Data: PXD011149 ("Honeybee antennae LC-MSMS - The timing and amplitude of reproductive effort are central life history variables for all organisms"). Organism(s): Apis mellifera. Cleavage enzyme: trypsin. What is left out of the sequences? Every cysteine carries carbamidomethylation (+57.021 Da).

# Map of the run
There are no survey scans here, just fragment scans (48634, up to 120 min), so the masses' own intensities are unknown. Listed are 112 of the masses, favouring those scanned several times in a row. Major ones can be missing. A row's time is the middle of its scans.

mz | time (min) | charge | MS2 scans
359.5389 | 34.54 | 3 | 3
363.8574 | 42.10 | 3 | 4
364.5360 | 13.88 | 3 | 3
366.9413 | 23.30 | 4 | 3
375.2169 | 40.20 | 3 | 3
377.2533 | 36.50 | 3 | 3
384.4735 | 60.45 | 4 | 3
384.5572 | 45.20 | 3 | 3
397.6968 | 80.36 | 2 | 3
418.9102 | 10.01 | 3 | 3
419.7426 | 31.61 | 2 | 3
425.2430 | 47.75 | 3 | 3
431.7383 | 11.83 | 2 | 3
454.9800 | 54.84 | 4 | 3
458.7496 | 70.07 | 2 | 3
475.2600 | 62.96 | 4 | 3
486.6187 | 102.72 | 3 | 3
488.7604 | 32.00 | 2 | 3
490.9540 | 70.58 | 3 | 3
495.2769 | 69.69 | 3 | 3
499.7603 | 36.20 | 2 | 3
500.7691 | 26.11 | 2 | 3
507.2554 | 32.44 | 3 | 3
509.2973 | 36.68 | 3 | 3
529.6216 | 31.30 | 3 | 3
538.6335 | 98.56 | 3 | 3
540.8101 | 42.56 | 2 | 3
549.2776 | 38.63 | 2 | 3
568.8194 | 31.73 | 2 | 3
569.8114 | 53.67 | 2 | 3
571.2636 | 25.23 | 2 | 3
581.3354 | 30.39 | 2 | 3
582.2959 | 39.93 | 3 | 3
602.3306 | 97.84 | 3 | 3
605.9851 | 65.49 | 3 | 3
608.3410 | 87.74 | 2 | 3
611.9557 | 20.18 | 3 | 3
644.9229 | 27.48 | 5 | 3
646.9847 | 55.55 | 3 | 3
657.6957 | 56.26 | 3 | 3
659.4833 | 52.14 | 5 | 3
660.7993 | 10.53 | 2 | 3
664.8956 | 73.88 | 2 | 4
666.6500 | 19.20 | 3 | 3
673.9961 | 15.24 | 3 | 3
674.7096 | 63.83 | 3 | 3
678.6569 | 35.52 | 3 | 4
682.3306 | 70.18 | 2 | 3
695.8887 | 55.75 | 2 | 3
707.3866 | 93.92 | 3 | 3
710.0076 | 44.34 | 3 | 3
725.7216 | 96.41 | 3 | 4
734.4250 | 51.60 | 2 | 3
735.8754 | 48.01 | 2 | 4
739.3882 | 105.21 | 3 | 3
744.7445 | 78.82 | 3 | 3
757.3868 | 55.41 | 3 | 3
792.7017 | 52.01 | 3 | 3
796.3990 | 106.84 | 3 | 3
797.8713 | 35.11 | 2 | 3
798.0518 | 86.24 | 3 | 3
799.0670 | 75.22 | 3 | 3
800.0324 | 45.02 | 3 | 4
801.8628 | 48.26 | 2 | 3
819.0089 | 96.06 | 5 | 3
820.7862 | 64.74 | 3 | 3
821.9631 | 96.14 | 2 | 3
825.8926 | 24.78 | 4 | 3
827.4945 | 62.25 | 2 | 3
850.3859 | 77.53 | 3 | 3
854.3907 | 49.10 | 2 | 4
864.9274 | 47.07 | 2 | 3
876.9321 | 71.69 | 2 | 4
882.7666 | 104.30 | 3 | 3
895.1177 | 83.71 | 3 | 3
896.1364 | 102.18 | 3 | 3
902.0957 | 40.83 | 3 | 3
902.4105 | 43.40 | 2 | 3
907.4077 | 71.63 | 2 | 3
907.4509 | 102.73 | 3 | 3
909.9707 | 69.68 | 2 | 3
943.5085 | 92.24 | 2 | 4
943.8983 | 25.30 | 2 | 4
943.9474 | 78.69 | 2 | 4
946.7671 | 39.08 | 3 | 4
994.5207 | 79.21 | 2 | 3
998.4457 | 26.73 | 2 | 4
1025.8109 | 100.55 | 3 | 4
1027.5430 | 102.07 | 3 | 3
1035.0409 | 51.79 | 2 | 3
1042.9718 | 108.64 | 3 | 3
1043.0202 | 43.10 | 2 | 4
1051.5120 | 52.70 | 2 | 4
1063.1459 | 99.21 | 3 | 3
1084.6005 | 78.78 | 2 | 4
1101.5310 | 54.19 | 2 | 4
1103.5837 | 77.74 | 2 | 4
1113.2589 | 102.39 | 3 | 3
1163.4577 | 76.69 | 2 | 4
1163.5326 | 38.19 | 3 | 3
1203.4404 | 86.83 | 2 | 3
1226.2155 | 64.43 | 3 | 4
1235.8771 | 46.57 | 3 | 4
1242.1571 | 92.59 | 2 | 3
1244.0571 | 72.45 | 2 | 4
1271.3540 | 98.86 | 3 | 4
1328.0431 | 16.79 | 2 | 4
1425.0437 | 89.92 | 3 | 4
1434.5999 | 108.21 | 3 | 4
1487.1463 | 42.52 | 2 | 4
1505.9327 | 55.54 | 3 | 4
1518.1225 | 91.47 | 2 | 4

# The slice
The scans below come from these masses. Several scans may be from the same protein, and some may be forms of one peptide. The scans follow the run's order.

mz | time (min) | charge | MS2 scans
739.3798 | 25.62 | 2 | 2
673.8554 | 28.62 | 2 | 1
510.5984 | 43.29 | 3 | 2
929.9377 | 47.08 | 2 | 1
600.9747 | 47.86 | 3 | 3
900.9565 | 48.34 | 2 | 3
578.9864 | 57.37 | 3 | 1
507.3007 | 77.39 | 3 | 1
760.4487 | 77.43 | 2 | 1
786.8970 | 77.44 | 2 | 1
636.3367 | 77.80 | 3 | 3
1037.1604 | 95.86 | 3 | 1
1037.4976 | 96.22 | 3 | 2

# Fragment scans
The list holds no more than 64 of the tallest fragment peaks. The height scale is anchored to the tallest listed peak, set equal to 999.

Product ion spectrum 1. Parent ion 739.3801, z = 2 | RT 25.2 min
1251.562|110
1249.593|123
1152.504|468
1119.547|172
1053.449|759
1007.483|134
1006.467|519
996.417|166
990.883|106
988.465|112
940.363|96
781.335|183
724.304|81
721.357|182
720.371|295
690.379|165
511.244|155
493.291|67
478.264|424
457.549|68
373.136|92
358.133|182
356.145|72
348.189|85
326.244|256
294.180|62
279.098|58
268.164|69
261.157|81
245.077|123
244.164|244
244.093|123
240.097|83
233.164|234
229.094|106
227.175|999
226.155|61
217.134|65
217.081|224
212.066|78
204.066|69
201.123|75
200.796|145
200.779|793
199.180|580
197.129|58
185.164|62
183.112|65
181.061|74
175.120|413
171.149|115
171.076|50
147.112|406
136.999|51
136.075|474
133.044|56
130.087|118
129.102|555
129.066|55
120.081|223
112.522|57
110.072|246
Labelled peaks: 147.112 [y1 +K], 724.304 [y7], 781.335 [y8 +G], 996.417 [y11 +GGT], 1053.449 [y12 +G], 1152.504 [y13 +V], 1251.562 [y14 +V], 227.175 [b2 +LL], 326.244 [b3 +V], 129.102 [y1-H2O], 130.087 [y1-NH3], 201.123 [y2-NH3], 199.180 [a2], 133.044 [Imm-C(cam)]
Top hit: LLVVGGGTGGCSMAAK (prob. 90%)

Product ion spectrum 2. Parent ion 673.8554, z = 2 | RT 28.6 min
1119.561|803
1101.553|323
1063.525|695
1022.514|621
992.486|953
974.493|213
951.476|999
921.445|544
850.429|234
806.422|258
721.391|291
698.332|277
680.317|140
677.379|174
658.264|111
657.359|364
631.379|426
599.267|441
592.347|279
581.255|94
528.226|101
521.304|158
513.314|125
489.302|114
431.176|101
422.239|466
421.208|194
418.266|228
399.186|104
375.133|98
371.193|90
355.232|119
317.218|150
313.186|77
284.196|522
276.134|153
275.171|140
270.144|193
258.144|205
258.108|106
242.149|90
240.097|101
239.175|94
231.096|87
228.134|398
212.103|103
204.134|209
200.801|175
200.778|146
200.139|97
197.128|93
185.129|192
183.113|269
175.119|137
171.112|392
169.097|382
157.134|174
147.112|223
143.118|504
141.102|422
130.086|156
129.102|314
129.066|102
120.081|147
Labelled peaks: 147.112 [y1 +K], 275.171 [y2 +Q], 422.239 [y3 +F], 521.304 [y4 +V], 592.347 [y5 +A], 721.391 [y6 +E], 850.429 [y7 +E], 951.476 [y8 +T], 1022.514 [y9 +A], 1119.561 [y10 +P], 228.134 [b2 +IN], 129.102 [y1-H2O], 130.086 [y1-NH3], 258.144 [y2-NH3], 1101.553 [y10-H2O], 200.139 [a2], 270.144 [PAT internal], 399.186 [PATE internal], 431.176 [ATEE internal], 528.226 [PATEE internal], 599.267 [PATEEA internal], 120.081 [Imm-F]
Top hit: INPATEEAVFQK (prob. 90%)
Probable second peptide in the scan: GILAADESTATIGK (2+), giving 171.112 [b2], 204.134 [y2], 284.196 [b3], 317.218 [y3], 355.232 [b4], 418.266 [y4], 489.302 [y5], 677.379 [y7], 806.422 [y8], 921.445 [y9], 992.486 [y10], 1063.525 [y11]

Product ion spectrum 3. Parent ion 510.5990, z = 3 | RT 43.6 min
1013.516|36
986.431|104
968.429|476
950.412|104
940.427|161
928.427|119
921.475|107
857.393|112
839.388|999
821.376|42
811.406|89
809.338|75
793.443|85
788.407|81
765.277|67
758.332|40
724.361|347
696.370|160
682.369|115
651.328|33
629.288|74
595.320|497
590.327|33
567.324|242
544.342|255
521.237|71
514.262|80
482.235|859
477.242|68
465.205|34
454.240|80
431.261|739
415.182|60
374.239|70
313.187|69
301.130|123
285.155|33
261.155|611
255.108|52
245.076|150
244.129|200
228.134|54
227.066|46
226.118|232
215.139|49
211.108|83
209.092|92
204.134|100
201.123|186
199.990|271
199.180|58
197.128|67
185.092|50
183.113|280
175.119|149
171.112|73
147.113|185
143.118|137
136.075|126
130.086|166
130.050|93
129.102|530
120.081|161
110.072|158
Labelled peaks: 147.113 [y1 +K], 261.155 [y2 +N], 374.239 [y3 +I], 431.261 [y4 +G], 544.342 [y5 +L], 788.407 [y7 +DE], 651.328 [y11²⁺], 857.393 [b7], 986.431 [b8 +E], 129.102 [y1-H2O], 130.086 [y1-NH3], 244.129 [y2-NH3], 1013.516 [y9-NH3], 211.108 [b2-H2O], 482.235 [b4-H2O], 595.320 [b5-H2O], 724.361 [b6-H2O], 839.388 [b7-H2O], 968.429 [b8-H2O], 201.123 [a2], 143.118 [LG-CO internal], 171.112 [LG internal], 227.066 [ED-H2O internal], 228.134 [IN internal], 245.076 [ED internal], 285.155 [GIN internal], 415.182 [DELG internal], 514.262 [DRLE internal]
Top hit: EVDRLEDELGINK (prob. 99%)

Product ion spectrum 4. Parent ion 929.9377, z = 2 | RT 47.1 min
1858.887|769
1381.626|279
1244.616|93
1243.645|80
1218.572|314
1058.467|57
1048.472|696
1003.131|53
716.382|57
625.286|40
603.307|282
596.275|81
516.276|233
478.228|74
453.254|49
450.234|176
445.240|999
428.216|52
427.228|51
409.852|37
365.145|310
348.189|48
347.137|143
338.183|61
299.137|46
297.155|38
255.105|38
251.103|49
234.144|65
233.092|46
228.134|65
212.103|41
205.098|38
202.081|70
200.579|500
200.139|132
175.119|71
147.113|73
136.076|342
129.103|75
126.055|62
Labelled peaks: 147.113 [y1 +K], 234.144 [y2 +S], 348.189 [y3 +N], 445.240 [y4 +P], 516.276 [y5 +A], 603.307 [y6 +S], 716.382 [y7 +I], 1048.472 [y10 +GDC], 1218.572 [y12 +GI], 1381.626 [y13 +Y], 251.103 [b2 +YS], 365.145 [b3 +N], 478.228 [b4 +I], 129.103 [y1-H2O], 427.228 [y4-H2O], 428.216 [y4-NH3], 233.092 [b2-H2O], 347.137 [b3-H2O], 450.234 [a4], 200.139 [NI-CO internal], 202.081 [SN internal], 212.103 [PN internal], 228.134 [NI internal], 299.137 [PNS internal], 136.076 [Imm-Y]
Top hit: YSNIYGIGDCISAPNSK (prob. 99%)

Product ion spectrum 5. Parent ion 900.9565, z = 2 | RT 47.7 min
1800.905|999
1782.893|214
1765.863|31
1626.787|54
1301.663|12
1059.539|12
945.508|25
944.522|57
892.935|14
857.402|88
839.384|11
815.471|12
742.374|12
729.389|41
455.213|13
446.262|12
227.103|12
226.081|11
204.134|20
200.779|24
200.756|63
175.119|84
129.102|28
Relative to scan 3, this peptide measures about 271.12 Da heavier. Shared peaks include that scan's b7. Moved by the same mass: that scan's y5 to 815.471 (y7 here), y7 to 1059.539 (y9 here).
Labelled peaks: 175.119 [y1 +R], 815.471 [y7], 944.522 [y8 +E], 1059.539 [y9 +D], 1301.663 [y11 +LE], 729.389 [y12²⁺ +R], 742.374 [b6], 857.402 [b7 +D], 1626.787 [b14], 839.384 [b7-H2O], 1800.905 [parent]
Top hit: EVDRLEDELGINKDR (prob. 90%)

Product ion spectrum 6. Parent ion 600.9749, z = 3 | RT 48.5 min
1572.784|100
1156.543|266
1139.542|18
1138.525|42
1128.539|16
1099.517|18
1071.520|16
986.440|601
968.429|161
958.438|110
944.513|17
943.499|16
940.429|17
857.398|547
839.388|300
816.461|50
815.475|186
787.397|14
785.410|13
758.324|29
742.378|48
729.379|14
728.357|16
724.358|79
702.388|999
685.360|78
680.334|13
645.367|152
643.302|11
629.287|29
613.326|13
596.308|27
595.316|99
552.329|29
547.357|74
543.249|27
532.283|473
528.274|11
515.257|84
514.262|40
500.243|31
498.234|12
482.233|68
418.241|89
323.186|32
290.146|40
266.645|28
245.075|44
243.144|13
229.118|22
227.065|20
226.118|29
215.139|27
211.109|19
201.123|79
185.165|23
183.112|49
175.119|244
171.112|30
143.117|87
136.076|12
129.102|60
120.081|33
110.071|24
The same neutral mass as scan 5, at another charge. Shared peaks include that scan's b6, b7, y1, y7, y8 and y12²⁺.
Labelled peaks: 175.119 [y1 +R], 290.146 [y2 +D], 418.241 [y3 +K], 532.283 [y4 +N], 266.645 [y4²⁺], 645.367 [y5 +I], 323.186 [y5²⁺], 702.388 [y6 +G], 815.475 [y7 +L], 944.513 [y8 +E], 729.379 [y12²⁺], 1572.784 [y13 +D], 229.118 [b2 +EV], 500.243 [b4 +DR], 613.326 [b5 +L], 742.378 [b6 +E], 857.398 [b7 +D], 986.440 [b8 +E], 1099.517 [b9 +L], 1156.543 [b10 +G], 515.257 [y4-NH3], 685.360 [y6-NH3], 211.109 [b2-H2O], 482.233 [b4-H2O], 595.316 [b5-H2O], 596.308 [b5-NH3], 724.358 [b6-H2O], 839.388 [b7-H2O], 968.429 [b8-H2O], 1138.525 [b10-H2O], 201.123 [a2], 143.117 [LG-CO internal], 171.112 [LG internal], 227.065 [ED-H2O internal], 243.144 [NK internal], 245.075 [ED internal], 514.262 [DRLE internal]
Top hit: EVDRLEDELGINKDR (prob. 99%)

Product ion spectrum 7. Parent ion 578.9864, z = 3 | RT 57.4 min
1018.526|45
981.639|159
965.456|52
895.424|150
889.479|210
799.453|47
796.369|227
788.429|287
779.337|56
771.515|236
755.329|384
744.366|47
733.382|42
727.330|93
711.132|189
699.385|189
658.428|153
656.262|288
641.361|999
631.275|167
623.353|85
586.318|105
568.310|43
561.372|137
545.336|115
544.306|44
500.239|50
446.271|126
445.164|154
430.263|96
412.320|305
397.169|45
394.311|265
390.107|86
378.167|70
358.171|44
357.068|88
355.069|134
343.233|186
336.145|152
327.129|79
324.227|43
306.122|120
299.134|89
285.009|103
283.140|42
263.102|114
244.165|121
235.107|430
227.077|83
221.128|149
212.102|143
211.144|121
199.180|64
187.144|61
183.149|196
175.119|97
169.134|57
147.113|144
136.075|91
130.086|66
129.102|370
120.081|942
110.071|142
Labelled peaks: 147.113 [y1 +K], 343.233 [y3 +PV], 430.263 [y4 +S], 544.306 [y5 +N], 641.361 [y6 +P], 788.429 [y7 +F], 889.479 [y8 +T], 586.318 [b6], 129.102 [y1-H2O], 130.086 [y1-NH3], 623.353 [y6-H2O], 1018.526 [y9-H2O], 568.310 [b6-H2O], 299.134 [PNS internal], 120.081 [Imm-F]
Top hit: IKDGTAIFTFPNSPVK (prob. 99%)

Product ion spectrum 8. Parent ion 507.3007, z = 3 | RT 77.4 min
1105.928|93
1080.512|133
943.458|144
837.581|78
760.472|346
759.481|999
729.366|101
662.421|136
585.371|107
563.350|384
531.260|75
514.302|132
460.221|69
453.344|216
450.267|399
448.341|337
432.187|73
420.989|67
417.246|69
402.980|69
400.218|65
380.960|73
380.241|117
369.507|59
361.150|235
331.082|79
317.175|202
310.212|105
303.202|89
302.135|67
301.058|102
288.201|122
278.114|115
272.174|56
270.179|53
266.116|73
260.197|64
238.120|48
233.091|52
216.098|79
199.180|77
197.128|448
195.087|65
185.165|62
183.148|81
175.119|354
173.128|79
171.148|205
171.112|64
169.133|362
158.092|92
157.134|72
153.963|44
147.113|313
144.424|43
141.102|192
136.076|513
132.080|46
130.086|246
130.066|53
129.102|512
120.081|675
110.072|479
Labelled peaks: 147.113 [y1 +K], 303.202 [y3 +GV], 450.267 [y4 +F], 563.350 [y5 +I], 662.421 [y6 +V], 759.481 [y7 +P], 380.241 [y7²⁺], 129.102 [y1-H2O], 130.086 [y1-NH3], 171.148 [a2], 310.212 [LPV internal], 400.218 [NTAL internal], 417.246 [VIFG internal], 514.302 [PVIFG internal], 120.081 [Imm-F], 136.076 [Imm-Y]
Top hit: VVYNTALPVIFGVK (prob. 90%)

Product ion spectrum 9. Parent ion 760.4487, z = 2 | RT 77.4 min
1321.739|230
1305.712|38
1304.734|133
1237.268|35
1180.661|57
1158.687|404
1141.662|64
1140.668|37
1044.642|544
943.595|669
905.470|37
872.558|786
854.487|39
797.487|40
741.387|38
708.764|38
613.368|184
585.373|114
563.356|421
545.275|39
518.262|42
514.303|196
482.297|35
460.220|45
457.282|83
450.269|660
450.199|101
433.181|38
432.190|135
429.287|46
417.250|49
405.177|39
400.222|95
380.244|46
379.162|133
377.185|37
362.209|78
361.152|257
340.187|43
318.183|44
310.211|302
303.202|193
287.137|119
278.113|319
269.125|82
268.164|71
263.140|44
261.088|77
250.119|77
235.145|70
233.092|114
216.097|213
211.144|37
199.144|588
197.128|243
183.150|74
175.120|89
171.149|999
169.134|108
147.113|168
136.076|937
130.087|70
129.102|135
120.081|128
The same neutral mass as scan 8, at another charge and at about the same time. The peaks in common include that scan's y1, y3, y4, y5 and y7²⁺.
Labelled peaks: 147.113 [y1 +K], 303.202 [y3 +GV], 450.269 [y4 +F], 563.356 [y5 +I], 380.244 [y7²⁺ +PV], 872.558 [y8 +L], 943.595 [y9 +A], 1044.642 [y10 +T], 1158.687 [y11 +N], 1321.739 [y12 +Y], 199.144 [b2 +VV], 362.209 [b3 +Y], 129.102 [y1-H2O], 130.087 [y1-NH3], 1140.668 [y11-H2O], 1141.662 [y11-NH3], 1304.734 [y12-NH3], 171.149 [a2], 169.134 [PV-CO internal], 183.150 [LP-CO internal], 197.128 [PV internal], 211.144 [LP internal], 216.097 [NT internal], 235.145 [VY-CO internal], 250.119 [YN-CO internal], 263.140 [VY internal], 269.125 [NTA-H2O internal], 278.113 [YN internal], 287.137 [NTA internal], 310.211 [LPV internal], 318.183 [IFG internal], 361.152 [YNT-H2O internal], 377.185 [VYN internal], 379.162 [YNT internal], 400.222 [NTAL internal], 417.250 [VIFG internal], 450.199 [YNTA internal], 457.282 [PVIF internal], 514.303 [PVIFG internal], 613.368 [PVIFGV internal], 120.081 [Imm-F], 136.076 [Imm-Y]
Top hit: VVYNTALPVIFGVK (prob. 99%)

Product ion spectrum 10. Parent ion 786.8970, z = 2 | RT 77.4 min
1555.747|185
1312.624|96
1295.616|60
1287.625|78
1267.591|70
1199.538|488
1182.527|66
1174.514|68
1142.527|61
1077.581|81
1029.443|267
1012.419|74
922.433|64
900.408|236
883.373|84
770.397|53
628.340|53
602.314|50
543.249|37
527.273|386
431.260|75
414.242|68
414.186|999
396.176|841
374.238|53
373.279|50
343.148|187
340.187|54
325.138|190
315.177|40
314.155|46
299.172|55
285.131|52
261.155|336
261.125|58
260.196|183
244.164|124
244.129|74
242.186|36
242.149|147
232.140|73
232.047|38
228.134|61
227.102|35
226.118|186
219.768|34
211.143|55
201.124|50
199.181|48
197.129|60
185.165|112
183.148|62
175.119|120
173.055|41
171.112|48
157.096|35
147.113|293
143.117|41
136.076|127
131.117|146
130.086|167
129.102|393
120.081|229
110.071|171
Compared with scan 3, the neutral mass is about 43.00 Da heavier. The peaks in common include that scan's y1, y2, y3 and y4. Shifted by that mass: that scan's b7 to 900.408, b8 to 1029.443.
Labelled peaks: 147.113 [y1 +K], 261.155 [y2 +N], 374.238 [y3 +I], 431.260 [y4 +G], 173.055 [b1 +(carb)-E], 543.249 [b4 +VDR], 900.408 [b7 +LED], 1029.443 [b8 +E], 1142.527 [b9 +L], 1199.538 [b10 +G], 1312.624 [b11 +I], 129.102 [y1-H2O], 130.086 [y1-NH3], 770.397 [y7-H2O], 883.373 [b7-NH3], 1012.419 [b8-NH3], 1182.527 [b10-NH3], 1295.616 [b11-NH3], 244.129 [a2]
Top hit: (carb)-EVDRLEDELGINK (prob. 85%)

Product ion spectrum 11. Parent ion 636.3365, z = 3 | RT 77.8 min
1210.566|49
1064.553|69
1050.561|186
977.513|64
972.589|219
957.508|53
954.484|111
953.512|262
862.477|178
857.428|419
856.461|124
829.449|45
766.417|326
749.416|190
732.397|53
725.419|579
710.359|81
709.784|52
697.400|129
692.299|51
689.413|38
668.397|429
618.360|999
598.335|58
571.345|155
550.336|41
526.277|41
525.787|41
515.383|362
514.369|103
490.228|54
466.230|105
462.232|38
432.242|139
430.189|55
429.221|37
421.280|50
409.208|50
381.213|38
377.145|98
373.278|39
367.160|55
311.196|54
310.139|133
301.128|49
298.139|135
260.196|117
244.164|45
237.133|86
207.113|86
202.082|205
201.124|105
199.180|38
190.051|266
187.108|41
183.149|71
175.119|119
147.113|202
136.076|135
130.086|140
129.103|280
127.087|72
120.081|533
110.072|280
Labelled peaks: 147.113 [y1 +K], 260.196 [y2 +L], 571.345 [y5 +PDV], 668.397 [y6 +P], 725.419 [y7 +G], 856.461 [y8 +M], 953.512 [y9 +P], 1050.561 [y10 +P], 525.787 [y10²⁺], 598.335 [b5], 697.400 [b6 +V], 857.428 [b7 +C], 429.221 [b7²⁺], 954.484 [b8 +P], 526.277 [b9²⁺ +P], 129.103 [y1-H2O], 130.086 [y1-NH3], 207.113 [a2], 201.124 [SL internal], 237.133 [HV internal], 310.139 [PPD internal], 367.160 [GPPD internal], 409.208 [PPDV internal], 110.072 [Imm-H], 120.081 [Imm-F]
Top hit: FSLLHVCPPMGPPDVLK (prob. 99%)

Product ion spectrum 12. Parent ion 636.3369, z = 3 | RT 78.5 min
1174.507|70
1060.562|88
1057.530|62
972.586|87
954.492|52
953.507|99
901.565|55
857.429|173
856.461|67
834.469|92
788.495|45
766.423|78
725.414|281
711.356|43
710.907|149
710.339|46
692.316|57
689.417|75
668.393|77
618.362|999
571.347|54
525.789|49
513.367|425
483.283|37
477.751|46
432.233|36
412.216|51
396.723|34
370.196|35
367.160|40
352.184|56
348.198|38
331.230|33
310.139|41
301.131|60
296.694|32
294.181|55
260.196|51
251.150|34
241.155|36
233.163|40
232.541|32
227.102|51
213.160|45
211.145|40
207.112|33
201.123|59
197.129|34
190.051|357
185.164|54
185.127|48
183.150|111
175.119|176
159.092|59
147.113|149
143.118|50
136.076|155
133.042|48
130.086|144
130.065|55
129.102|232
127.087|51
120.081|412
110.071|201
Same precursor as scan 11. Shared peaks include scan 11's y1, y2, y5, y6, y7, y8, y9 and y10²⁺.
Labelled peaks: 147.113 [y1 +K], 260.196 [y2 +L], 571.347 [y5 +PDV], 668.393 [y6 +P], 725.414 [y7 +G], 856.461 [y8 +M], 953.507 [y9 +P], 525.789 [y10²⁺ +P], 348.198 [b3 +FSL], 857.429 [b7], 954.492 [b8 +P], 477.751 [b8²⁺], 129.102 [y1-H2O], 130.086 [y1-NH3], 207.112 [a2], 310.139 [PPD internal], 367.160 [GPPD internal], 110.071 [Imm-H], 120.081 [Imm-F], 133.042 [Imm-C(cam)]
Top hit: FSLLHVCPPMGPPDVLK (prob. 99%)

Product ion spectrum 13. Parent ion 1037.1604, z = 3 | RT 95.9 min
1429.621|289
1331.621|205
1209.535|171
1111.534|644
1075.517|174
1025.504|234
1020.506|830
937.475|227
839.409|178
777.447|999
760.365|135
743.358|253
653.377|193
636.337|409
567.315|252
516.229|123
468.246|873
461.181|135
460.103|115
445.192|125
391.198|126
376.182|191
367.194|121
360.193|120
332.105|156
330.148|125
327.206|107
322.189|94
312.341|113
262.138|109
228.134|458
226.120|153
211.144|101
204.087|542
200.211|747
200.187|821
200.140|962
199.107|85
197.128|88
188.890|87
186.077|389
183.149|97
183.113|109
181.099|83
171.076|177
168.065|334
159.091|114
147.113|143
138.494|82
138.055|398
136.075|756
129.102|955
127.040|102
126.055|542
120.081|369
Labelled peaks: 147.113 [y1 +K], 367.194 [y3 +GY], 468.246 [y4 +T], 567.315 [y5 +V], 777.447 [y7 +PL], 937.475 [y8 +C], 1111.534 [y10 +SS], 1331.621 [y12 +GY], 228.134 [b2 +NI], 743.358 [b7], 129.102 [y1-H2O], 200.140 [a2], 330.148 [PMT internal], 391.198 [IYN internal], 445.192 [ITDD internal], 136.075 [Imm-Y]
Top hit: NITDDLAGKPMTMIYNGYSSCPLVTGYK (prob. 90%)

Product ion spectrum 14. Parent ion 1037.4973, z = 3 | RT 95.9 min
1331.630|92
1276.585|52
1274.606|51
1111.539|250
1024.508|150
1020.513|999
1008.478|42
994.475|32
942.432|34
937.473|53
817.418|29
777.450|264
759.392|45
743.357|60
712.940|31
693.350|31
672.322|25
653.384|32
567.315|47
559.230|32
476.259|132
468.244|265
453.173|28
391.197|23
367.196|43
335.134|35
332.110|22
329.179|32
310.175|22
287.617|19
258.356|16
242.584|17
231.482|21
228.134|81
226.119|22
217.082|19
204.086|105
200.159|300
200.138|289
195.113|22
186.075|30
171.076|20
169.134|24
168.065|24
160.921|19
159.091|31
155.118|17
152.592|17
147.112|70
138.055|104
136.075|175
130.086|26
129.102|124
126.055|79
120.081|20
Labelled peaks: 147.112 [y1 +K], 310.175 [y2 +Y], 367.196 [y3 +G], 468.244 [y4 +T], 567.315 [y5 +V], 777.450 [y7 +PL], 937.473 [y8 +C], 1024.508 [y9 +S], 1111.539 [y10 +S], 1274.606 [y11 +Y], 1331.630 [y12 +G], 228.134 [b2 +NI], 329.179 [b3 +T], 559.230 [b5 +DD], 672.322 [b6 +L], 743.357 [b7 +A], 129.102 [y1-H2O], 130.086 [y1-NH3], 200.138 [a2], 217.082 [TD internal], 332.110 [TDD internal], 335.134 [YNG internal], 391.197 [IYN internal], 136.075 [Imm-Y]
Top hit: NITDDLAGKPMTMIYNGYSSCPLVTGYK with an M+1 precursor (prob. 95%)

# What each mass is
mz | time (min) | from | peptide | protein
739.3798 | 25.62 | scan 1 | LLVVGGGTGGCSMAAK | Sulfide:quinone oxidoreductase, mitochondrial (A0A7M7G8W4)
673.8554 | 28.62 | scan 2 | INPATEEAVFQK | Sulfide:quinone oxidoreductase, mitochondrial (A0A7M7G8W4)
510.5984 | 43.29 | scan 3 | EVDRLEDELGINK | Tropomyosin-1 (A0A7M7GLV1)
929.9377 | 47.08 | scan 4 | YSNIYGIGDCISAPNSK | Sulfide:quinone oxidoreductase, mitochondrial (A0A7M7G8W4)
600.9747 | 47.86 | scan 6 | EVDRLEDELGINKDR | Tropomyosin-1 (A0A7M7GLV1)
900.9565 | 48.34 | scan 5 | EVDRLEDELGINKDR | Tropomyosin-1 (A0A7M7GLV1)
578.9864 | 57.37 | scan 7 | IKDGTAIFTFPNSPVK | Sulfide:quinone oxidoreductase, mitochondrial (A0A7M7G8W4)
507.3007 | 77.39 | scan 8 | VVYNTALPVIFGVK | Sulfide:quinone oxidoreductase, mitochondrial (A0A7M7G8W4)
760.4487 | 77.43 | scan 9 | VVYNTALPVIFGVK | Sulfide:quinone oxidoreductase, mitochondrial (A0A7M7G8W4)
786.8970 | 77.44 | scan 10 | (carb)-EVDRLEDELGINK | Tropomyosin-1 (A0A7M7GLV1)
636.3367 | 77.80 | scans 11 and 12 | FSLLHVCPPMGPPDVLK | Sulfide:quinone oxidoreductase, mitochondrial (A0A7M7G8W4)
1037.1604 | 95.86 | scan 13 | NITDDLAGKPMTMIYNGYSSCPLVTGYK | Sulfide:quinone oxidoreductase, mitochondrial (A0A7M7G8W4)
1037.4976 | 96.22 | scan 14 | NITDDLAGKPMTMIYNGYSSCPLVTGYK with an M+1 precursor | Sulfide:quinone oxidoreductase, mitochondrial (A0A7M7G8W4)

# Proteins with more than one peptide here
- Scans 1, 2, 4, 7, 8, 9, 11, 12, 13 and 14: 7 peptides of Sulfide:quinone oxidoreductase, mitochondrial (LOC100577145, A0A7M7G8W4). These scans cover residues 41-56, 183-198, 225-238, 264-275, 287-303, 327-343 and 358-385 of its 454 residues.
- Scans 3, 5, 6 and 10: 2 peptides of Tropomyosin-1 (408414, A0A7M7GLV1). These scans cover residues 252-266 of its 284 residues.